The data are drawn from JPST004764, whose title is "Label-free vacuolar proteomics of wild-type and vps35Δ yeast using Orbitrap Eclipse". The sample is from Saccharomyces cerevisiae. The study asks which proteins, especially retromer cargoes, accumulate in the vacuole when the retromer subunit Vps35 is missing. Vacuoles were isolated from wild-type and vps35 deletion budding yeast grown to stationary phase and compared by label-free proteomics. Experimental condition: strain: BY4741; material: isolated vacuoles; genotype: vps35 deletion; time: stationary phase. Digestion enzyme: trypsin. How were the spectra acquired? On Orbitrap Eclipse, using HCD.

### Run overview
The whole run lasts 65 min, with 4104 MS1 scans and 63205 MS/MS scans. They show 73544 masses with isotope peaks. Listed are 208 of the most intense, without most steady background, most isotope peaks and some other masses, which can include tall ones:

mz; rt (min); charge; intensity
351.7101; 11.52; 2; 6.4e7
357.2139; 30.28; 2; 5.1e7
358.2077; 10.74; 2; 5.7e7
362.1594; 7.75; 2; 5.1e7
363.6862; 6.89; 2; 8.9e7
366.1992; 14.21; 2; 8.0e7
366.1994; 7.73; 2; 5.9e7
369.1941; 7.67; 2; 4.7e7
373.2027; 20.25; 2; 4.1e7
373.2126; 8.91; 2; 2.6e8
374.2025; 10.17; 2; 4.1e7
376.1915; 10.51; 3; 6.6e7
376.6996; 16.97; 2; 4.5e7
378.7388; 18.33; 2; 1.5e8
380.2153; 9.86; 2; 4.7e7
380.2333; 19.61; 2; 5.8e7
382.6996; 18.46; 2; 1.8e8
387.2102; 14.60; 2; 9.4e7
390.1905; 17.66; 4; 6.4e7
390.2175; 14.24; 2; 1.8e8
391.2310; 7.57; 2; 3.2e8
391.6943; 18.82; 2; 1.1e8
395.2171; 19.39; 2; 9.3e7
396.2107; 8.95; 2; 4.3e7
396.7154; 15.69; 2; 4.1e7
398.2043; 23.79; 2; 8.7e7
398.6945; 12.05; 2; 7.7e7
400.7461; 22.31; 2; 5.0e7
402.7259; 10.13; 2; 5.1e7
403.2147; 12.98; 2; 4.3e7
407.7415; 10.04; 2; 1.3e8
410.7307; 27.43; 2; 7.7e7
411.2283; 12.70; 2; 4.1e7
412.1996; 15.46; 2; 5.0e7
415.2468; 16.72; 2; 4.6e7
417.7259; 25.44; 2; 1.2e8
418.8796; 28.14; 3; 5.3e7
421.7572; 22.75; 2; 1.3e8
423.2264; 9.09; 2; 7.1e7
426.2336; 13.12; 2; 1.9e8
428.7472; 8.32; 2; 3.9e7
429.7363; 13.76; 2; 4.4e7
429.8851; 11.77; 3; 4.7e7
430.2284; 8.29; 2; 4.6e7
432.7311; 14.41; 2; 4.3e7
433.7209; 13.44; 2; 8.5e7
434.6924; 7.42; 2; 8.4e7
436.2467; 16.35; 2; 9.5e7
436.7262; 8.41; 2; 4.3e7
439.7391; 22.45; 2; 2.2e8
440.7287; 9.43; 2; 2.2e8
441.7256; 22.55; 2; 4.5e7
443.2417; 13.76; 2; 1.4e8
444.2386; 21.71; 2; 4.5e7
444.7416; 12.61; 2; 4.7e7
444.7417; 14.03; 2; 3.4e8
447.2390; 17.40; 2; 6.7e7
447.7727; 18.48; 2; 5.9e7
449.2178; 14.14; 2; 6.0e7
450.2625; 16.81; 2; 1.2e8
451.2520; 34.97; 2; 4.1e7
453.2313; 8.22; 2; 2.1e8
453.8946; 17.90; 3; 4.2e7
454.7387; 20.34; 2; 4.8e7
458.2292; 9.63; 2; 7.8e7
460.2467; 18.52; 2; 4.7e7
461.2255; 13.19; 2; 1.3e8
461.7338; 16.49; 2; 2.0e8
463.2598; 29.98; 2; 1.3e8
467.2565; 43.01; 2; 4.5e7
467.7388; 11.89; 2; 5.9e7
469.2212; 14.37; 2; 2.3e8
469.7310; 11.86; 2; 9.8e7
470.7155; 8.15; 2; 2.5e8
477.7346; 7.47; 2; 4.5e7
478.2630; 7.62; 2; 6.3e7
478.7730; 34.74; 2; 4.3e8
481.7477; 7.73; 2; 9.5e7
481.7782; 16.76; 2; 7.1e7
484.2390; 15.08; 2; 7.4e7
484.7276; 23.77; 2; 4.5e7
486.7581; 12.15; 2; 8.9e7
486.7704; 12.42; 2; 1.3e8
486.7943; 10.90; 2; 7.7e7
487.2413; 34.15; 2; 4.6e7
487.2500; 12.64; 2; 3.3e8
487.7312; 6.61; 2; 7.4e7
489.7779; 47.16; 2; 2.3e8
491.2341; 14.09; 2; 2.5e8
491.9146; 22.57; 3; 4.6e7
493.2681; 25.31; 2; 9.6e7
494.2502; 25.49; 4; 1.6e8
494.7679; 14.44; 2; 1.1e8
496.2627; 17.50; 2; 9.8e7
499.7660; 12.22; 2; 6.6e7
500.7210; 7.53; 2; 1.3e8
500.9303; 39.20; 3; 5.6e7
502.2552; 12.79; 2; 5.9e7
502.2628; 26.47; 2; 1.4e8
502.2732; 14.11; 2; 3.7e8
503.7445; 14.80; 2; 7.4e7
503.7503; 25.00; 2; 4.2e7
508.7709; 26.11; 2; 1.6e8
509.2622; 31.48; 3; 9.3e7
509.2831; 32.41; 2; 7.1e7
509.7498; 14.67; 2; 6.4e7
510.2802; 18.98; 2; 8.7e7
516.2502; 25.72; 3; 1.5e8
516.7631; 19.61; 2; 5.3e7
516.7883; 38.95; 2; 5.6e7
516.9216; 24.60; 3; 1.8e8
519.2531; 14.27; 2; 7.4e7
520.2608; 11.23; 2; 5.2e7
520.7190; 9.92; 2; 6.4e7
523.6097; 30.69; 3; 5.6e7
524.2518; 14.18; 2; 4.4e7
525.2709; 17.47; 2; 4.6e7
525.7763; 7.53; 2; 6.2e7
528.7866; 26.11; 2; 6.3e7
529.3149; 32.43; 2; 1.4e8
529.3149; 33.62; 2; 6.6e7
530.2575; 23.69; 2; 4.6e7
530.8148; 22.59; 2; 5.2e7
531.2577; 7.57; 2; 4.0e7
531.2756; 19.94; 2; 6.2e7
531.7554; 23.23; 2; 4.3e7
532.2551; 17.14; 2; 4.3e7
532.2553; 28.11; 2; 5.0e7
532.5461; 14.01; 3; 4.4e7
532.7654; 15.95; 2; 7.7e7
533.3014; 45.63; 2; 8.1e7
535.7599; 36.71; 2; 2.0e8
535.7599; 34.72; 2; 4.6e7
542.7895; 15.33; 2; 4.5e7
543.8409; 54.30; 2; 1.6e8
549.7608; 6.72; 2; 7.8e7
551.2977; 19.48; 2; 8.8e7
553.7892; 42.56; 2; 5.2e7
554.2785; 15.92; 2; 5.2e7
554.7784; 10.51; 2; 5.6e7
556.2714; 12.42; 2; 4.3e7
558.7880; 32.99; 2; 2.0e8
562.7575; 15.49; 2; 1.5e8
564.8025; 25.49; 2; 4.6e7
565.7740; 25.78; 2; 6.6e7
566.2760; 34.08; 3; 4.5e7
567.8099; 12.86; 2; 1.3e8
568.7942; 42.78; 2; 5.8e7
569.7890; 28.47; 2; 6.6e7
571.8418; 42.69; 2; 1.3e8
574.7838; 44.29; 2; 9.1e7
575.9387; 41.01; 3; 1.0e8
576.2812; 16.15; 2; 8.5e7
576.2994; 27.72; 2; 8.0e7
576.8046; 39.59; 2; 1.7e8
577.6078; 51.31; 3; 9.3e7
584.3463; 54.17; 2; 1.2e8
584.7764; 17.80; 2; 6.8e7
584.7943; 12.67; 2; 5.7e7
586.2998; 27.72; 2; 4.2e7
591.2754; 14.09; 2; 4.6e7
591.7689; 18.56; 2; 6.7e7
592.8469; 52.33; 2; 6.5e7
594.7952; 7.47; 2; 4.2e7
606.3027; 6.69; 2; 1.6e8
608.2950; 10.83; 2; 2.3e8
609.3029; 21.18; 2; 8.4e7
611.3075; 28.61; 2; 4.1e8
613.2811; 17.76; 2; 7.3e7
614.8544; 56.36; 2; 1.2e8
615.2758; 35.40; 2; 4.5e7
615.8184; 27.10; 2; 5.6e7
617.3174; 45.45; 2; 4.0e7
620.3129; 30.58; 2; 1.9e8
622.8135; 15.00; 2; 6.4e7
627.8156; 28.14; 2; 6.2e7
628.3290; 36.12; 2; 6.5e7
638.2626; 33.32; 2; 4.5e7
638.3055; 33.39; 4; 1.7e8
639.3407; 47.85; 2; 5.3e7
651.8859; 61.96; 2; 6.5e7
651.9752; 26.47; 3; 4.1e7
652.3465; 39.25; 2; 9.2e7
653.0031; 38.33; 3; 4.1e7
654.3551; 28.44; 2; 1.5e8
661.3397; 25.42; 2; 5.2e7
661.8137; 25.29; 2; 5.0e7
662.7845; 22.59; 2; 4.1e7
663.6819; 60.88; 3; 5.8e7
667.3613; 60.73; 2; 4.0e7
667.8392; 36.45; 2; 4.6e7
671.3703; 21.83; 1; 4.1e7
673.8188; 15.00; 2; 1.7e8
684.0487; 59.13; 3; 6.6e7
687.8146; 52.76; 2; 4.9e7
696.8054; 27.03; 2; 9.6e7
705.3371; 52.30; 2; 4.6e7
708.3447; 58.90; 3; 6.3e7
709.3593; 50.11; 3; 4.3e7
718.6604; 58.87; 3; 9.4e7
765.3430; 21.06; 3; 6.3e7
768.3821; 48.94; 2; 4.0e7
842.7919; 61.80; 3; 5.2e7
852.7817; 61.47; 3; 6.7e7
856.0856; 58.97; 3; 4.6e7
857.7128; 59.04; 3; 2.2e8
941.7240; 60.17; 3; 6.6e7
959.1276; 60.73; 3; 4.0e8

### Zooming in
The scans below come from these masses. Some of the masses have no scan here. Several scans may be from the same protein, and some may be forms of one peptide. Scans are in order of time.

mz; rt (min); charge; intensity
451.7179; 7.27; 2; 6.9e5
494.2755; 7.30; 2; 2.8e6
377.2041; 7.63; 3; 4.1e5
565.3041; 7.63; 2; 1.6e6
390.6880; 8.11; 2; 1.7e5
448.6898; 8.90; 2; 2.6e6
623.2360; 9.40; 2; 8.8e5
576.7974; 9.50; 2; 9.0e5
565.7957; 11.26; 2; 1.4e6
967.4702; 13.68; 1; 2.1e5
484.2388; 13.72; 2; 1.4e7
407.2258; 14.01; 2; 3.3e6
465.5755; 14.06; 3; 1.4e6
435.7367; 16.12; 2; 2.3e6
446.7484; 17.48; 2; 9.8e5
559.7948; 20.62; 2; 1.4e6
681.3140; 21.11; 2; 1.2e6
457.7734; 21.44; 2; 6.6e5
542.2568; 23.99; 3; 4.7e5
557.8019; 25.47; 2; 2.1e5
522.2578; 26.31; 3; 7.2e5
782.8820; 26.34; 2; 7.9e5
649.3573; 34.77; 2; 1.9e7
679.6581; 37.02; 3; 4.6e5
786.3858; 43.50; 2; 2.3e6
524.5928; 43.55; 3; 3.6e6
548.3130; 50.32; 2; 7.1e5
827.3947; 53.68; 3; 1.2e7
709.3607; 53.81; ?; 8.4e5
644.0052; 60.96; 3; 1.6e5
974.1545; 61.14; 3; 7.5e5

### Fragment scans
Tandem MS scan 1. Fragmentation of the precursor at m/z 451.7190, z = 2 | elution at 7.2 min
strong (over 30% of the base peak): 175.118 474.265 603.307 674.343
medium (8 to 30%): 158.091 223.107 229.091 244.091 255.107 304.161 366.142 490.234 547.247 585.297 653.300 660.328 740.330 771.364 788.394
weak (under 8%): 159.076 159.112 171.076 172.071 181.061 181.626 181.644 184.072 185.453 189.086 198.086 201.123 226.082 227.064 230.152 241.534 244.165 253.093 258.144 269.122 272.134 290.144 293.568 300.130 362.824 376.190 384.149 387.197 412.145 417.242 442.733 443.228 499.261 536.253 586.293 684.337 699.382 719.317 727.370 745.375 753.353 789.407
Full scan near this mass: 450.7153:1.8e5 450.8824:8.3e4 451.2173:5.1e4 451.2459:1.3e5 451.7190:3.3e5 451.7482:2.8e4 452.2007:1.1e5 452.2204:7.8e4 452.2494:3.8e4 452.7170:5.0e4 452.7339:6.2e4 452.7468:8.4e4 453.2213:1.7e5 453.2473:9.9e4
Marked peaks:
y1 175.12
y2 304.16
y3 417.24
y4 474.27
y5 603.31
y6 674.34
y7 788.39
b3 229.09
b4 300.13
y1-NH3 158.09
y5-H2O 585.30
y7-NH3 771.36
b5-NH3 412.15
a4 272.13
internal GN 172.07
Candidate peptides:
1. GGNAEGLER (confident, 99%)

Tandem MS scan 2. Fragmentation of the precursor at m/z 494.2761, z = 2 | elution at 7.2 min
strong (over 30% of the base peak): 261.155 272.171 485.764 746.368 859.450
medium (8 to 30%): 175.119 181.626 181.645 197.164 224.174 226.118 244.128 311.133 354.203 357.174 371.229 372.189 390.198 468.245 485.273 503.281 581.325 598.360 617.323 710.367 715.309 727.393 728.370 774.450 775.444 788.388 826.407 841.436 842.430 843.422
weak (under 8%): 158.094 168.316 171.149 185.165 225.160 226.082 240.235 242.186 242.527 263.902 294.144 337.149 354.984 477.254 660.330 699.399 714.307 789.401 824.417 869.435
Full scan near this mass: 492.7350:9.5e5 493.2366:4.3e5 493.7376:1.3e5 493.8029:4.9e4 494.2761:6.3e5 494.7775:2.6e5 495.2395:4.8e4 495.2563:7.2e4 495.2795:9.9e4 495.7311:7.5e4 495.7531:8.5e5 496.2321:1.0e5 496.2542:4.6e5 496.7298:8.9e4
Marked peaks:
y2 261.16
y3 390.20
y4 503.28
y5 617.32
y6 746.37
y7 859.45
b2 242.19
b3 371.23
b4 485.27
b5 598.36
b6 727.39
b7 841.44
y2-NH3 244.13
y3-H2O 372.19
y7-NH3 842.43
b2-H2O 224.17
b2-NH3 225.16
b3-NH3 354.20
b4-NH3 468.25
b5-NH3 581.33
b6-NH3 710.37
b7-NH3 824.42
a6 699.40
parent-NH3++ 485.76
internal LEN 357.17
Candidate peptides:
1. KLENLENK (confident, 99%)

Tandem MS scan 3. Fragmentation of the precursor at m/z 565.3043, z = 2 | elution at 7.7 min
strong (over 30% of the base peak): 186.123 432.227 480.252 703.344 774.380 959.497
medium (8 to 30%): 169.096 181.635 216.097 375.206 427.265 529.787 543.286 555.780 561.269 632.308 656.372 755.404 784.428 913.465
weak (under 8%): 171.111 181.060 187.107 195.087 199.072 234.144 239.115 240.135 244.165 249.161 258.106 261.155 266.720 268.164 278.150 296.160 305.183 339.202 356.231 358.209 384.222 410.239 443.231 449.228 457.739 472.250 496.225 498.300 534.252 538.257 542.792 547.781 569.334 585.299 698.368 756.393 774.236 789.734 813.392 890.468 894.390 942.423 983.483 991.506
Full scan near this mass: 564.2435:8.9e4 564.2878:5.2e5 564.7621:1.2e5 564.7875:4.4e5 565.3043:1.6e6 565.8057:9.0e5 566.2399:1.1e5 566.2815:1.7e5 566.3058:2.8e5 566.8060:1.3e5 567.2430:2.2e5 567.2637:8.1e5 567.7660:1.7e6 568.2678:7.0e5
Marked peaks:
y2 278.15
y3 375.21
y4 432.23
y5 561.27
y6 632.31
y7 703.34
y8 774.38
y9 959.50
y9++ 480.25
y10++ 529.79
b2 171.11
b3 356.23
b4 427.27
b5 498.30
b6 569.33
b8 755.40
b10 983.48
b3-NH3 339.20
b4-NH3 410.24
Candidate peptides:
1. AVK(cam)AAAEGPMK (probable, 90%)

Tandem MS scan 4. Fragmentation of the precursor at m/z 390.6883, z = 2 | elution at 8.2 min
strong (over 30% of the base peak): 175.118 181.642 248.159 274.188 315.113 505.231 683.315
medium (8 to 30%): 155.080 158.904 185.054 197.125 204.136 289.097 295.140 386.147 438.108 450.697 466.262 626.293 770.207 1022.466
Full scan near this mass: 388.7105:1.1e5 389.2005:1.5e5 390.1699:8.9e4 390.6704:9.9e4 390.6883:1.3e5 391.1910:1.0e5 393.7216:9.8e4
Marked peaks:
y2 248.16
y4 466.26
y5 626.29
y6 683.32
b2 155.08
b3 315.11
b4 386.15
internal GC(cam)A 289.10
Candidate peptides:
1. PGC(cam)AFTK (confident, 99%)

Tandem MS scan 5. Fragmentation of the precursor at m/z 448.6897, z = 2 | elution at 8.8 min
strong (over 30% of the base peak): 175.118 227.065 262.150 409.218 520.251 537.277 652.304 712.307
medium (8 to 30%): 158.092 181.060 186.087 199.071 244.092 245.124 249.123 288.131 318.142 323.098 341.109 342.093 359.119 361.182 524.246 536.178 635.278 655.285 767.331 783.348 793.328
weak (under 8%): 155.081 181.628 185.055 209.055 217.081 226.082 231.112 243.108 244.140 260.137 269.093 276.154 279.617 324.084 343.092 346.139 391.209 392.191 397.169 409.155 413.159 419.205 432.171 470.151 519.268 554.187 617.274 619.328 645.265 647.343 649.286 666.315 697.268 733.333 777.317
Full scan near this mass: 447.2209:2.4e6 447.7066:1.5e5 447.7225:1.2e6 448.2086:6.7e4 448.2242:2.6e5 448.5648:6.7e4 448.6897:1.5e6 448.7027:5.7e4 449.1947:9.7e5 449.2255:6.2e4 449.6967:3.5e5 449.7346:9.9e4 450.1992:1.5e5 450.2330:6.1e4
Marked peaks:
y1 175.12
y2 262.15
y3 409.22
y4 537.28
y5 652.30
y6 767.33
y1-NH3 158.09
y2-H2O 244.14
y2-NH3 245.12
y3-H2O 391.21
y3-NH3 392.19
y4-H2O 519.27
y4-NH3 520.25
y4-H2O++ 260.14
y5-NH3 635.28
y5-NH3++ 318.14
b2-H2O 227.07
b3-H2O 342.09
b4-H2O 470.15
a2 217.08
internal DQ 244.09
internal DDQ 359.12
Candidate peptides:
1. EDDQFSR (confident, 99%)
Looks chimeric with: NAGMYGER (2+), giving b2 186.09, b3 243.11, y3 361.18, y4 524.25, y5 655.29, y6 712.31, y7 783.35

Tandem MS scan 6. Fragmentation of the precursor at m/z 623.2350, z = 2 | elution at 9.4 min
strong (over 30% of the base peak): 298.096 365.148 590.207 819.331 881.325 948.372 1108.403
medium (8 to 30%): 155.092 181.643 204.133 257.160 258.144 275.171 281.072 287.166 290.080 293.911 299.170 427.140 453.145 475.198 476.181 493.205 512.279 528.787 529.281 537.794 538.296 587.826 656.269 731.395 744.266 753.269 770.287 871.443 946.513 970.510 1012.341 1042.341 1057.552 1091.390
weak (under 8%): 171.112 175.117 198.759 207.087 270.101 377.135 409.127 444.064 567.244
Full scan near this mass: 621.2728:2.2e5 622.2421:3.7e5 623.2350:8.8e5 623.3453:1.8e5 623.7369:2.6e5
Marked peaks:
y2 204.13
y4 493.21
y5 656.27
y6 819.33
y7 948.37
y8 1108.40
b2 298.10
b3 427.14
b4 590.21
b5 753.27
b5++ 377.14
b7 1042.34
y4-H2O 475.20
y4-NH3 476.18
b3-H2O 409.13
a2 270.10
internal C(cam)E 290.08
internal C(cam)EY 453.15
Candidate peptides:
1. HC(cam)EYYQ(deam)C(cam)GK (likely, 70%)
2. none of these (unlikely, 30%)

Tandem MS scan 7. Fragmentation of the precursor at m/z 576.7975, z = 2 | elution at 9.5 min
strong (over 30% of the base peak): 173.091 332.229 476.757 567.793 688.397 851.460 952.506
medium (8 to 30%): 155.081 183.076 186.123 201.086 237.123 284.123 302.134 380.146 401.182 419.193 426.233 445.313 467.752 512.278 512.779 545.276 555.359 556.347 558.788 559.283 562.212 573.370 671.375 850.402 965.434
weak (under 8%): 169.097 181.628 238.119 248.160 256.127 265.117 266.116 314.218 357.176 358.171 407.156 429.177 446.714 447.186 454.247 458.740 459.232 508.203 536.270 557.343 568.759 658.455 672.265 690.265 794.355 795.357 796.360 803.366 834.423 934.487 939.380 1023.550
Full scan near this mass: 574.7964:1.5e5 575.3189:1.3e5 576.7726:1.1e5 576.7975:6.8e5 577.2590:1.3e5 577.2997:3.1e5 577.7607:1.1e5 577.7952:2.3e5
Marked peaks:
y2 332.23
y3 445.31
y4 573.37
y5 688.40
y6 851.46
y6++ 426.23
y7 952.51
y7++ 476.76
y8 1023.55
y8++ 512.28
b2 201.09
b3 302.13
y1-H2O 186.12
y2-H2O 314.22
y4-H2O 555.36
y4-NH3 556.35
y5-NH3 671.38
y7-H2O++ 467.75
b2-H2O 183.08
b3-H2O 284.12
b4-H2O 447.19
b5-H2O 562.21
b6-H2O 690.27
a2 173.09
parent-H2O++ 567.79
internal TY-CO 237.12
internal TY 265.12
internal DQI 357.18
internal TYD 380.15
internal YDQ 407.16
internal TYDQ 508.20
y8++ iso1 512.78
Candidate peptides:
1. EATYDQIKK(cam) (possible, 55%)
2. EATYDQIK(cam)K (unlikely, 20%)
3. none of these (unlikely, 25%)
The peaks do not settle the modification site.

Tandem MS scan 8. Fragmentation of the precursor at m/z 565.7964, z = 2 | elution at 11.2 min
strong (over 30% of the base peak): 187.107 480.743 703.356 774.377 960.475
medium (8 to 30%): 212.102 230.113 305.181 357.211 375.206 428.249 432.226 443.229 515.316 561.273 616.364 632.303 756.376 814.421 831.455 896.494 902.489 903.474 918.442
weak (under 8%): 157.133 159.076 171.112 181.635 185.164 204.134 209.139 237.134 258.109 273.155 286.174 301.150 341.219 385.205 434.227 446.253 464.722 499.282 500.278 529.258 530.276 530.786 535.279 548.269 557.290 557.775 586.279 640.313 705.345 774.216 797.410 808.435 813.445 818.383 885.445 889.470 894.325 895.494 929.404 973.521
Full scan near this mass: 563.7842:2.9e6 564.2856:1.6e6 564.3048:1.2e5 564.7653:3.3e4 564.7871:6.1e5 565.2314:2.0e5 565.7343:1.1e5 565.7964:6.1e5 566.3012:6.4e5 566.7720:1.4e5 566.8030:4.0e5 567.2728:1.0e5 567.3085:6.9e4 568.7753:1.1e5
Relative to scan 3, the neutral mass is about 0.98 Da heavier. Shared peaks include that scan's b2, y3, y4, y5, y6 and y8. Moved by the same mass: scan 3's b3 to 357.21, b4 to 428.25, b5 to 499.28, b8 to 756.38, y9 to 960.48.
Marked peaks:
y3 375.21
y4 432.23
y5 561.27
y6 632.30
y8 774.38
y9 960.48
y9++ 480.74
y10++ 530.28
b2 171.11
b3 357.21
b4 428.25
b5 499.28
b8 756.38
internal AEG 258.11
internal VK(cm) 286.17
Candidate peptides:
1. AVK(cm)AAAEGPMK (likely, 75%)
2. none of these (unlikely, 25%)

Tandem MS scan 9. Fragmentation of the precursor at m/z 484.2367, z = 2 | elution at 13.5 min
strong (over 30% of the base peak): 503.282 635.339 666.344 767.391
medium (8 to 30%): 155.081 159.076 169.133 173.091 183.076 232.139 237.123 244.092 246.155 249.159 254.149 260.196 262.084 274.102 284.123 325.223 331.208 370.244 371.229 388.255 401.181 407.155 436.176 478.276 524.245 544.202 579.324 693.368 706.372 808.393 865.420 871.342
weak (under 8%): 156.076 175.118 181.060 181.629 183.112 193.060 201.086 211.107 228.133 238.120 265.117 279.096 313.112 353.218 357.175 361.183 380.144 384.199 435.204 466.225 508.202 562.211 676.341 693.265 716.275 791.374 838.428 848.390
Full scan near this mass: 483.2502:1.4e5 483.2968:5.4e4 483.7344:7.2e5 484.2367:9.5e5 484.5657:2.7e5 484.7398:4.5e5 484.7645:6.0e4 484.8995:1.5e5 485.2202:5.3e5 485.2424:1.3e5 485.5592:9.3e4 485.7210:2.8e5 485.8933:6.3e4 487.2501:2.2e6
Marked peaks:
y2 260.20
y3 388.26
y4 503.28
y5 666.34
y6 767.39
y6++ 384.20
y7 838.43
b2 201.09
y3-H2O 370.24
y3-NH3 371.23
b2-H2O 183.08
b3-H2O 284.12
b5-H2O 562.21
a2 173.09
internal DQI 357.18
internal TYD 380.14
internal YDQ 407.16
internal TYDQ 508.20
Candidate peptides:
1. EATYDQIK (confident, 99%)

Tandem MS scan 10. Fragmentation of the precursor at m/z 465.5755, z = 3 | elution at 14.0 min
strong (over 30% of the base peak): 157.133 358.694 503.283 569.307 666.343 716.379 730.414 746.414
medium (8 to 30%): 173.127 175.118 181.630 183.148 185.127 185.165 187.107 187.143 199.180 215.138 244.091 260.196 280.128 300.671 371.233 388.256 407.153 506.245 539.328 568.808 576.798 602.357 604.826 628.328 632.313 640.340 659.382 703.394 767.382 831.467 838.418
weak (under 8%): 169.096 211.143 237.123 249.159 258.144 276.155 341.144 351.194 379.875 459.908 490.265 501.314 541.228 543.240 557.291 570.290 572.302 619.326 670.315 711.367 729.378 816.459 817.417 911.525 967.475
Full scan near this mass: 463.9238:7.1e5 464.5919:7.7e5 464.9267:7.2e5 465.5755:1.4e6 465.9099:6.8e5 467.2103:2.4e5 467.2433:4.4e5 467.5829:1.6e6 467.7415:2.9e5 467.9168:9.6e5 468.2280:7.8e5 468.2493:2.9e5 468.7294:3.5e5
Compared with scan 9, the neutral mass is about 427.25 Da heavier. Shared peaks include that scan's y2, y3, y4, y5, y6 and y7. Shifted by that mass: scan 9's b2 to 628.33 (b5 here).
Marked peaks:
y2 260.20
y3 388.26
y4 503.28
y5 666.34
y6 767.38
y7 838.42
y8 967.48
y9++ 576.80
b4 557.29
b5 628.33
b6 729.38
y3-NH3 371.23
y10-H2O++ 632.31
b6-H2O 711.37
a2 215.14
parent-NH3+++ 459.91
internal YDQ 407.15
Candidate peptides:
1. LEK(cam)EATYDQIK (likely, 75%)
2. none of these (unlikely, 25%)

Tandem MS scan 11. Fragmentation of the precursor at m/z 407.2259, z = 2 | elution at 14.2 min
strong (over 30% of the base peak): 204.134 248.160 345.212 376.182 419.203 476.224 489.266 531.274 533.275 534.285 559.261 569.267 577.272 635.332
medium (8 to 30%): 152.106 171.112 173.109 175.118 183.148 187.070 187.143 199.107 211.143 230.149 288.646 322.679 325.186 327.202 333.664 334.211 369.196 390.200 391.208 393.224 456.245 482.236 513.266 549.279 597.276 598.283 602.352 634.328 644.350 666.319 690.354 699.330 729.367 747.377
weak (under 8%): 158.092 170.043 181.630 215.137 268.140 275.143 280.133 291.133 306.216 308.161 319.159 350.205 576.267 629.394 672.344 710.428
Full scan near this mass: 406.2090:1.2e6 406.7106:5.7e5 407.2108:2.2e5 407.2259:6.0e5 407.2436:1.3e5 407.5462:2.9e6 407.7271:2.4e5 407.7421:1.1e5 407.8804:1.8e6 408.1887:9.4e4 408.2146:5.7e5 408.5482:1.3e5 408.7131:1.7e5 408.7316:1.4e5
Marked peaks:
y2 204.13
y3 319.16
y4 376.18
y5 489.27
y6 602.35
y7++ 350.21
b3 325.19
b3-NH3 308.16
Candidate peptides:
1. NPILGDGK (probable, 90%)

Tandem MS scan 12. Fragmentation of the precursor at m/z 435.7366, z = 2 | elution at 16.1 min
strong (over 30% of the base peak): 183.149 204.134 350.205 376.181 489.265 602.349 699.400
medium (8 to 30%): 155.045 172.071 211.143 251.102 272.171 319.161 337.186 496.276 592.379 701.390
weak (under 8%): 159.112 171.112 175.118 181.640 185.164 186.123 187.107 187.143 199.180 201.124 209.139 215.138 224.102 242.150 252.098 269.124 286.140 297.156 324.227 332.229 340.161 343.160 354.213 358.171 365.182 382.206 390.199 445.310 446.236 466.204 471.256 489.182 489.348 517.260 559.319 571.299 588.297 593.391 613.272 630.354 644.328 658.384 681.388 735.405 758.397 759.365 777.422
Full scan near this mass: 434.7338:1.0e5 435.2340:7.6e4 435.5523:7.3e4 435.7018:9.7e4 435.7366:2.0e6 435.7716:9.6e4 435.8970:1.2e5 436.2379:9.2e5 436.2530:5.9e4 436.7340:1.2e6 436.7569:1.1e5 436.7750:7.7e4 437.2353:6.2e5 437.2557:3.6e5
Relative to scan 11, the neutral mass is about 57.02 Da heavier. The peaks in common include that scan's y2, y3, y4, y5, y6 and y7++. Shifted by that mass: scan 11's b3 to 382.21 (b4 here).
Marked peaks:
y2 204.13
y3 319.16
y4 376.18
y5 489.27
y6 602.35
y7 699.40
y7++ 350.21
b2 172.07
b3 269.12
b4 382.21
y2-H2O 186.12
y2-NH3 187.11
y4-H2O 358.17
y5-H2O 471.26
y7-H2O 681.39
b2-NH3 155.05
b3-NH3 252.10
b4-NH3 365.18
a4 354.21
internal LG 171.11
internal PI-CO 183.15
internal PI 211.14
internal LGD 286.14
internal PIL 324.23
internal LGDG 343.16
internal PILGD 496.28
Candidate peptides:
1. GNPILGDGK (confident, 99%)

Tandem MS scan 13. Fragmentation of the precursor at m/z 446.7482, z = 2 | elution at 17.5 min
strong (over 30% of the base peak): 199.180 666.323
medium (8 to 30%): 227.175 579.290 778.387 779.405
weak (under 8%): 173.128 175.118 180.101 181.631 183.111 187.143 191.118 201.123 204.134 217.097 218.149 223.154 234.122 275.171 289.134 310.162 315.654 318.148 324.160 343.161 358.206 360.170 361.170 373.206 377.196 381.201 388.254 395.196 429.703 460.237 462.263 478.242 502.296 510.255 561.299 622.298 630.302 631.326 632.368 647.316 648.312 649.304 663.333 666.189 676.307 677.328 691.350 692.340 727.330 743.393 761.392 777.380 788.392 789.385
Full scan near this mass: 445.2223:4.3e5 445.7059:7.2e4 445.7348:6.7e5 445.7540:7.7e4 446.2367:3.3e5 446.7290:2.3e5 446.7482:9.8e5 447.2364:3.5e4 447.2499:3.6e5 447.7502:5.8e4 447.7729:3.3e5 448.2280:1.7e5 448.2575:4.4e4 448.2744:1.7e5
Marked peaks:
y1 175.12
y3 377.20
y4 478.24
y5 579.29
y6 666.32
y7 779.41
b2 227.18
y2-NH3 289.13
y3-NH3 360.17
y4-H2O 460.24
y6-H2O 648.31
y7-H2O 761.39
y7-H2O++ 381.20
a2 199.18
internal LS-CO 173.13
internal LS-H2O 183.11
internal LS 201.12
internal STTA 361.17
Candidate peptides:
1. ILSTTAMR (confident, 99%)

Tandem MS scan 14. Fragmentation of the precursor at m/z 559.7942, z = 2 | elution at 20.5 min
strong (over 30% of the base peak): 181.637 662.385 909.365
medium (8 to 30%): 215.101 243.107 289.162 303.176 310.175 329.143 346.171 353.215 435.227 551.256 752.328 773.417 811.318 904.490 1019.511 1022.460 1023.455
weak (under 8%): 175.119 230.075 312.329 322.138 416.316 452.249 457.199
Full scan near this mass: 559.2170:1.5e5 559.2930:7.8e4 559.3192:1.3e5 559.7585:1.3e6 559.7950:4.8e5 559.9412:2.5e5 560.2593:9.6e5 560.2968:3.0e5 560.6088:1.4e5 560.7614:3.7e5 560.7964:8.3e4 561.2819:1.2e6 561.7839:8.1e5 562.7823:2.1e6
Marked peaks:
y2 310.18
y4 452.25
y6 662.39
y8 904.49
y9 1019.51
b2 215.10
b3 329.14
b4 457.20
y4-NH3 435.23
y7-NH3 773.42
internal DN 230.08
internal NQ 243.11
internal PLAA 353.22
Candidate peptides:
1. VDNQPLAAYK (confident, 99%)

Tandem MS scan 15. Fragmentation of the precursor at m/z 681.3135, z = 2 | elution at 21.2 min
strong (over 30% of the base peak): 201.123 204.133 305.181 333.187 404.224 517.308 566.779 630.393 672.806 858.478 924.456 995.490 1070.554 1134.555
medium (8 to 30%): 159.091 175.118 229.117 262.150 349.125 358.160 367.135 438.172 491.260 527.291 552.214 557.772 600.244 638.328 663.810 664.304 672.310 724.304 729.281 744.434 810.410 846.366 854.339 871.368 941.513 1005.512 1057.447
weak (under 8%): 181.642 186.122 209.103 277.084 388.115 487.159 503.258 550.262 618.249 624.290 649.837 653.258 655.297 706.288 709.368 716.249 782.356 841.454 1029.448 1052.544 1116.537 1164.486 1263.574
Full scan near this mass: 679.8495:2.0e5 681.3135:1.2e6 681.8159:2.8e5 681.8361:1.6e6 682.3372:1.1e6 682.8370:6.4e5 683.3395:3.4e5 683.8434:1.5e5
Marked peaks:
y2 204.13
y3 305.18
y4 491.26
y5 638.33
y6 709.37
y7 810.41
y8 924.46
y9 995.49
y10++ 566.78
y11++ 624.29
b3 367.14
b4 438.17
b5 552.21
b6 653.26
b7 724.30
b8 871.37
b9 1057.45
y2-H2O 186.12
y10-H2O++ 557.77
b3-H2O 349.13
b7-H2O 706.29
b8-NH3 854.34
a9 1029.45
parent-H2O++ 672.31
parent-NH3++ 672.81
immonium W 159.09
Candidate peptides:
1. NDHANTAFWTGK (confident, 99%)

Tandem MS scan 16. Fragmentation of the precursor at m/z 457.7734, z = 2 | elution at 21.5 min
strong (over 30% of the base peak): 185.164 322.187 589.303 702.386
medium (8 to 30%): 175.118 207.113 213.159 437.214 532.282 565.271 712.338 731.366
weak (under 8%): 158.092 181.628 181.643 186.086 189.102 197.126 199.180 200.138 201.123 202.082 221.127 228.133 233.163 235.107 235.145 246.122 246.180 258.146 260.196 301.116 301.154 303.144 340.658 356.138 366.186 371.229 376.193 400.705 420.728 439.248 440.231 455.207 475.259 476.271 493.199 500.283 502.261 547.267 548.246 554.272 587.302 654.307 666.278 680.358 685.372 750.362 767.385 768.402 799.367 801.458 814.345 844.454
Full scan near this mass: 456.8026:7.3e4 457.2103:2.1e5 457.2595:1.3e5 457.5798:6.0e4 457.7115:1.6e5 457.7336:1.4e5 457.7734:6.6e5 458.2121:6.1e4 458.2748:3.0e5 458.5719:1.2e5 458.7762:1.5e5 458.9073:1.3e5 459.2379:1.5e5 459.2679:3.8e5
Marked peaks:
y1 175.12
y3 376.19
y4 475.26
y5 532.28
y6 589.30
y7 702.39
y8 801.46
b2 213.16
y1-NH3 158.09
a2 185.16
internal IGG 228.13
Candidate peptides:
1. LVIGGVSNR (confident, 99%)
Looks chimeric with: GGSFQDFR (2+), giving b3 202.08, y2 322.19, y3 437.21, y4 565.27, y5 712.34, y6 799.37

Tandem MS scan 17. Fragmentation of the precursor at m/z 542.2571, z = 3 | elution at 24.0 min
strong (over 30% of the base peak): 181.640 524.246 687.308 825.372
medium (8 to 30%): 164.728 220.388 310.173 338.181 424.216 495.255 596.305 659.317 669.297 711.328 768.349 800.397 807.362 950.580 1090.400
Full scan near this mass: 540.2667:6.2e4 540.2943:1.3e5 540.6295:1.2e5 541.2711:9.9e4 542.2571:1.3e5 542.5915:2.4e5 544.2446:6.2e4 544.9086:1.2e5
Marked peaks:
y2 310.17
y3 424.22
y4 495.26
y5 596.31
y6 711.33
y7 768.35
y8 825.37
b3 338.18
b5 524.25
b6 687.31
b7 800.40
y8-H2O 807.36
b6-H2O 669.30
a6 659.32
Candidate peptides:
1. SLHADYIGGDTANYK (confident, 99%)

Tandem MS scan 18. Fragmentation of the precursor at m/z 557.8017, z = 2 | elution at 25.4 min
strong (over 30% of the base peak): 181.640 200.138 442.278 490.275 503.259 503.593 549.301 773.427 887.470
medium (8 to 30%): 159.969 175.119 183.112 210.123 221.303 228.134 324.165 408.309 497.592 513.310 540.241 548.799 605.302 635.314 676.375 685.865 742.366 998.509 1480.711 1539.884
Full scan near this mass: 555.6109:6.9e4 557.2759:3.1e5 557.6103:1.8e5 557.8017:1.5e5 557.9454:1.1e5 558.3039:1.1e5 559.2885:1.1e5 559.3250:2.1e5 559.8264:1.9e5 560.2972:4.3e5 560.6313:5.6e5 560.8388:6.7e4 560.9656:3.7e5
Marked peaks:
y1 175.12
y4 442.28
y5 513.31
y6 676.38
y7 773.43
y8 887.47
b2 228.13
b2-H2O 210.12
b3-H2O 324.17
a2 200.14
parent-H2O++ 548.80
Candidate peptides:
1. QVNPYAPGLR (confident, 99%)

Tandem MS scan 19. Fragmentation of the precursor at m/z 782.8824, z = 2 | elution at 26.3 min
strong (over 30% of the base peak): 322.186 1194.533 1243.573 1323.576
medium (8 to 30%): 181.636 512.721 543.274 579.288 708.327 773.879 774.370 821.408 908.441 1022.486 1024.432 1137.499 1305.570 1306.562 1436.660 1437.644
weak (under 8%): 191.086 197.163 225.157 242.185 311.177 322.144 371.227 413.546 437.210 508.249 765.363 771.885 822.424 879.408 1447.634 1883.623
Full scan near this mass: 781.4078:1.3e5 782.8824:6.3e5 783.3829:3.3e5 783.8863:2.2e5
Marked peaks:
y2 322.19
y3 437.21
y4 508.25
y5 579.29
y6 708.33
y7 821.41
y8 908.44
y9 1022.49
y11 1194.53
y12 1323.58
y13 1436.66
b2 242.19
b3 371.23
b5 543.27
b12 1243.57
y12-H2O 1305.57
b2-NH3 225.16
parent-H2O++ 773.88
parent-NH3++ 774.37
y12-H2O iso1 1306.56
Candidate peptides:
1. KIEGDNSLEAADFR (confident, 99%)

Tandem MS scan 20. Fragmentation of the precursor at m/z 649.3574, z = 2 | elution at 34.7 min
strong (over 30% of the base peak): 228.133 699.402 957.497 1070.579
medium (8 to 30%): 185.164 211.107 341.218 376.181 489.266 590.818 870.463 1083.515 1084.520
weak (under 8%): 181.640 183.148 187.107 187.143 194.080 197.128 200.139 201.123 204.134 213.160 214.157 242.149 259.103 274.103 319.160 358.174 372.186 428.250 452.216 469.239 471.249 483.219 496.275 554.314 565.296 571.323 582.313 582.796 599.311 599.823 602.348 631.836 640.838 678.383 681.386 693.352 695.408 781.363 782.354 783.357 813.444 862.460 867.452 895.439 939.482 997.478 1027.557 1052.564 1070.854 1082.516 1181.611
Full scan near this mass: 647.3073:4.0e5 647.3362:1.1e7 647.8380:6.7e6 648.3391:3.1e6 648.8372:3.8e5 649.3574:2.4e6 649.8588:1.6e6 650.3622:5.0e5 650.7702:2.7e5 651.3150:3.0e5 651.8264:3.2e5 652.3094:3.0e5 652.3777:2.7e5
Against scan 12, this peptide measures about 427.24 Da heavier. Shared peaks include scan 12's y2, y3, y4, y5, y6 and y7. Moved by the same mass: scan 12's b2 to 599.31 (b6 here).
Marked peaks:
y2 204.13
y3 319.16
y4 376.18
y5 489.27
y6 602.35
y7 699.40
y8 813.44
y9 870.46
y10 957.50
y11 1070.58
y12++ 599.82
b2 228.13
b3 341.22
b4 428.25
b6 599.31
y2-NH3 187.11
y4-H2O 358.17
y5-H2O 471.25
y7-H2O 681.39
y10-H2O 939.48
y11-H2O 1052.56
y12-NH3 1181.61
y12-H2O++ 590.82
b2-NH3 211.11
a2 200.14
parent-NH3++ 640.84
internal LS 201.12
internal QL 242.15
internal SGN 259.10
internal LSGN 372.19
internal PILGD 496.28
Candidate peptides:
1. VQLSGNPILGDGK (confident, 99%)

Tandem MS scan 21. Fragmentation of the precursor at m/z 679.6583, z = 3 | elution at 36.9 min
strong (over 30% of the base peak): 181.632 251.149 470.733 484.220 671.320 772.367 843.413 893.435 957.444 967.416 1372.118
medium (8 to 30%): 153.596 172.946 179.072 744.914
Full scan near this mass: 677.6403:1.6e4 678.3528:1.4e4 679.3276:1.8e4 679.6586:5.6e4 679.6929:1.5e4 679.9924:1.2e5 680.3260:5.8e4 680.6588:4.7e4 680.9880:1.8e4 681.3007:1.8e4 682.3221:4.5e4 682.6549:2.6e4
Marked peaks:
y5 671.32
y6 772.37
y7 843.41
y8 957.44
b2 251.15
b8++ 484.22
Candidate peptides:
1. LHYGHPDFINATFM(ox)TTR (probable, 90%)

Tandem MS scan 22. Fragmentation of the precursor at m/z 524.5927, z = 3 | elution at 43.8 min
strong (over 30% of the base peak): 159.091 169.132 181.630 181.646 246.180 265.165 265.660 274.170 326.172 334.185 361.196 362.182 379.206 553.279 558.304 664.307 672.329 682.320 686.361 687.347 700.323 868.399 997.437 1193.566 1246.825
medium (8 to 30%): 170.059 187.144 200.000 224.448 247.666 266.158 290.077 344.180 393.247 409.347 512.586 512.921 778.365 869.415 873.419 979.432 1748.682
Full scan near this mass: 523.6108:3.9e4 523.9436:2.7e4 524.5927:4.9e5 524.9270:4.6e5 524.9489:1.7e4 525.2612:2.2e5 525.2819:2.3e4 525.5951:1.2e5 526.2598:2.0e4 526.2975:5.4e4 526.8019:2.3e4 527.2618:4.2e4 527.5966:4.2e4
Marked peaks:
y2 246.18
y3 393.25
y4 553.28
y5 682.32
y6 868.40
y7 997.44
y9 1193.57
b3 379.21
y5-H2O 664.31
y7-H2O 979.43
b3-H2O 361.20
b3-NH3 362.18
b5-NH3 558.30
b6-H2O 686.36
b6-NH3 687.35
b6-NH3++ 344.18
b7-NH3 873.42
internal EC(cam) 290.08
internal PVE 326.17
internal HPV 334.19
immonium W 159.09
Candidate peptides:
1. QLHPVEWEC(cam)FVK (confident, 99%)

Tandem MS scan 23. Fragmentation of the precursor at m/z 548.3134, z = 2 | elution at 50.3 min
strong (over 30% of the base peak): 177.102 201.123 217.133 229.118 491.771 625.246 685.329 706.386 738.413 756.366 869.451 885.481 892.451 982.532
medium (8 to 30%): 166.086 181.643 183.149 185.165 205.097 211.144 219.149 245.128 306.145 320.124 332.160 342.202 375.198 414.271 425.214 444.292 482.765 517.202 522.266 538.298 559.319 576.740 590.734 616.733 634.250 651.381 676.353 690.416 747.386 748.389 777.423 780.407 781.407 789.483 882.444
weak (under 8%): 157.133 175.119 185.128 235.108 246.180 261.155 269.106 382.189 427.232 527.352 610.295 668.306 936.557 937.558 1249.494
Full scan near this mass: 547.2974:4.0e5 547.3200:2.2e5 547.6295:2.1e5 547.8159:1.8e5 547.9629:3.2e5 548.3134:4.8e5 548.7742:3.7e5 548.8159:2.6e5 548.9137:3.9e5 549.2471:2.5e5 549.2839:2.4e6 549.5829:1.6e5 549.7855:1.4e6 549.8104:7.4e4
Marked peaks:
y1 175.12
y3 425.21
y4 538.30
y5 651.38
y6 738.41
y7 885.48
y8 982.53
y8++ 491.77
b2 211.14
y8-H2O++ 482.77
b4-H2O 427.23
a2 183.15
internal PFS 332.16
Candidate peptides:
1. IPFSILYSR (confident, 99%)
Looks chimeric with: DILAYFNNK (2+), giving b2 229.12, y2 261.16, b3 342.20, y3 375.20, y4 522.27, y5 685.33, y6 756.37, y7 869.45

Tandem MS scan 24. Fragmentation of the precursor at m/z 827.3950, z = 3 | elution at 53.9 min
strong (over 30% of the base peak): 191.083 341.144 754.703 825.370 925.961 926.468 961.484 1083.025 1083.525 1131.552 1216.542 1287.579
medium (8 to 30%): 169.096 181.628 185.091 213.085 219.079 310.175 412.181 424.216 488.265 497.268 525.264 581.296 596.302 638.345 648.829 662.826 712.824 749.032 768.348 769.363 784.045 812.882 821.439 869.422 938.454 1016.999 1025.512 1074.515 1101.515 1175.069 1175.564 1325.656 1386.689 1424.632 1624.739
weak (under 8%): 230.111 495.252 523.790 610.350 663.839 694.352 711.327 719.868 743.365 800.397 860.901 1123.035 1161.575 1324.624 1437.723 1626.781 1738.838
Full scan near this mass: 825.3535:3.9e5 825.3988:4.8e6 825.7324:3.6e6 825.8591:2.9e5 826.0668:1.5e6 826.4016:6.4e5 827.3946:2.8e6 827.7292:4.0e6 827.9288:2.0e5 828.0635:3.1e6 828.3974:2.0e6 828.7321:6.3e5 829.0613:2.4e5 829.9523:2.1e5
Compared with scan 17, this peptide measures about 855.41 Da heavier. Shared peaks include that scan's y2, y3, y4, y5, y6, y7 and y8.
Marked peaks:
y2 310.18
y3 424.22
y4 495.25
y5 596.30
y6 711.33
y7 768.35
y8 825.37
y9 938.45
y10 1101.52
y11 1216.54
y12 1287.58
y13 1424.63
y13++ 712.82
y14++ 769.36
y15 1624.74
y15++ 812.88
y16++ 869.42
y17++ 925.96
y18++ 961.48
y19++ 1025.51
y20++ 1083.03
y21++ 1131.55
y21+++ 754.70
y22++ 1175.07
b2 219.08
y16-NH3++ 860.90
y19-NH3++ 1017.00
y20-NH3++ 1074.52
y21-NH3++ 1123.04
a2 191.08
internal SP 185.09
internal PD 213.09
internal PDQ 341.14
internal PDQA 412.18
internal PDQAL 525.26
internal PDQALL 638.35
y17++ iso1 926.47
y20++ iso1 1083.53
y22++ iso1 1175.56
Candidate peptides:
1. MSPDQALLSLHADYIGGDTANYK (confident, 99%)

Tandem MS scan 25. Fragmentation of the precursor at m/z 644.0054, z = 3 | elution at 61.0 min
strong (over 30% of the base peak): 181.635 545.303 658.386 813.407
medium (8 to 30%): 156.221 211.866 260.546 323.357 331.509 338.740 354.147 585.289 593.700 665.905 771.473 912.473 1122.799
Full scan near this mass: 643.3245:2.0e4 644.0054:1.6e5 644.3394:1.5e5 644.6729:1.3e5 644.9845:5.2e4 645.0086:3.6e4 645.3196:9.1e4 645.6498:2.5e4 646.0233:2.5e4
Marked peaks:
y5 545.30
y6 658.39
y7 771.47
b5 585.29
b7 813.41
b8 912.47
Candidate peptides:
1. DRVDVIDVSC(cam)IIGEAIR (probable, 90%)

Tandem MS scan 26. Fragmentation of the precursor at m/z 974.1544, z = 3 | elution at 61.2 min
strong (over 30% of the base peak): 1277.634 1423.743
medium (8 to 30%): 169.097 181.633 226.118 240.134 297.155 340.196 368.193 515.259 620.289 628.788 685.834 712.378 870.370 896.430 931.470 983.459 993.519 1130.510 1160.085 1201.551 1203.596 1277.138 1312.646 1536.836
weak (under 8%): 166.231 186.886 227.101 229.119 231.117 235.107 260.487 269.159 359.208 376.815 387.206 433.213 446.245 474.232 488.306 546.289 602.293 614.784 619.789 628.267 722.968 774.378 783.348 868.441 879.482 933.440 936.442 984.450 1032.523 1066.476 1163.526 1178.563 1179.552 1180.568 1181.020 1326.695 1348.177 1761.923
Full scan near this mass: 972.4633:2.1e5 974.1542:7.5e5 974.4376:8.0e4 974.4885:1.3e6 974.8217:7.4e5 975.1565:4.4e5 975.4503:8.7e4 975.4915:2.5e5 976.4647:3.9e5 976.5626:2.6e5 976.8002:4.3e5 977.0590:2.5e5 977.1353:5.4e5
Marked peaks:
y4 488.31
y7 879.48
y8 993.52
y11 1326.70
y12 1423.74
y12++ 712.38
y13 1536.84
y20++ 1160.09
y21++ 1203.60
y22++ 1277.14
y23++ 1312.65
y24++ 1348.18
y25+++ 931.47
b3 226.12
b4 297.16
b5 368.19
b6 515.26
b7 602.29
a4 269.16
a5 340.20
internal AP 169.10
internal LD 229.12
internal FS 235.11
internal APA 240.13
internal PAAFS 474.23
y22++ iso1 1277.63
Candidate peptides:
1. GAPAAFSPTC(cam)TVSHIPGYINYLDELVK (probable, 90%)

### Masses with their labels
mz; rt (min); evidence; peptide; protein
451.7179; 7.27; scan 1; GGNAEGLER; FKS1
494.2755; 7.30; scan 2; KLENLENK; STF1
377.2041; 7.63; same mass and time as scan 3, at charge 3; AVK(cam)AAAEGPMK; TDH1
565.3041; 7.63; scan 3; AVK(cam)AAAEGPMK; TDH1
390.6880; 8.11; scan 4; PGC(cam)AFTK; AHP1
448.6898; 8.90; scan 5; EDDQFSR; FKS1 (or a close relative)
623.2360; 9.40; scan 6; HC(cam)EYYQ(deam)C(cam)GK (uncertain); FKS1 (or a close relative), if the peptide is right
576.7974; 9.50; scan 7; EATYDQIKK(cam) (uncertain); TDH1, if the peptide is right
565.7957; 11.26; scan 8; AVK(cm)AAAEGPMK (uncertain); TDH1, if the peptide is right
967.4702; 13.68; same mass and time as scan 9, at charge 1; EATYDQIK; TDH1
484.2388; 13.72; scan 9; EATYDQIK; TDH1
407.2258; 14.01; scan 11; NPILGDGK; FKS1 (or a close relative)
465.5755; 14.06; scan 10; LEK(cam)EATYDQIK (uncertain); TDH1, if the peptide is right
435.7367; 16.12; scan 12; GNPILGDGK; FKS1 (or a close relative)
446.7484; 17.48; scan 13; ILSTTAMR; FKS1
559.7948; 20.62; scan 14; VDNQPLAAYK; FKS1 (or a close relative)
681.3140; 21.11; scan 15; NDHANTAFWTGK; FKS1 (or a close relative)
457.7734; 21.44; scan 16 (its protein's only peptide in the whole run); LVIGGVSNR; RAX2 (rests on one peptide)
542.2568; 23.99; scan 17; SLHADYIGGDTANYK; FKS1 (or a close relative)
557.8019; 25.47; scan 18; QVNPYAPGLR; FKS1
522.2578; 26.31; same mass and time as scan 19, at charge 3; KIEGDNSLEAADFR; FKS1
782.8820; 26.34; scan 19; KIEGDNSLEAADFR; FKS1
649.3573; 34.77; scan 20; VQLSGNPILGDGK; FKS1 (or a close relative)
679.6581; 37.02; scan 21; LHYGHPDFINATFM(ox)TTR; FKS1 (or a close relative)
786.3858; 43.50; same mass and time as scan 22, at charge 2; QLHPVEWEC(cam)FVK; FKS1
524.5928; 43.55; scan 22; QLHPVEWEC(cam)FVK; FKS1
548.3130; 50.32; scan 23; IPFSILYSR; FKS1 (or a close relative)
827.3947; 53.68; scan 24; MSPDQALLSLHADYIGGDTANYK; FKS1
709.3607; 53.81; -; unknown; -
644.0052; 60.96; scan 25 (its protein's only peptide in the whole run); DRVDVIDVSC(cam)IIGEAIR; PRS5 (rests on one peptide)
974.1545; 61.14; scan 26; GAPAAFSPTC(cam)TVSHIPGYINYLDELVK; AHP1

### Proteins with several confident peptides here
- Scans 1, 5, 11, 12, 13, 14, 15, 17, 18, 19, 20, 21, 22, 23 and 24: 15 peptides of 1,3-beta-glucan synthase component FKS1 (FKS1, P38631). These scans cover residues 200-222, 275-288, 483-492, 650-657, 863-869, 878-889, 980-988, 1070-1082, 1129-1138, 1191-1207, 1436-1444 and 1701-1712 of its 1876 residues. 9 of the peptides could also come from a close relative. Scan 6 may belong here too.
- Scans 3 and 9: 2 peptides of Glyceraldehyde-3-phosphate dehydrogenase 1 (TDH1, P00360). These scans cover residues 250-257 and 259-269 of its 332 residues. Scans 7, 8 and 10 may belong here too.
- Scans 4 and 26: 2 peptides of Peroxiredoxin AHP1 (AHP1, P38013). These scans cover residues 53-79 and 118-124 of its 176 residues.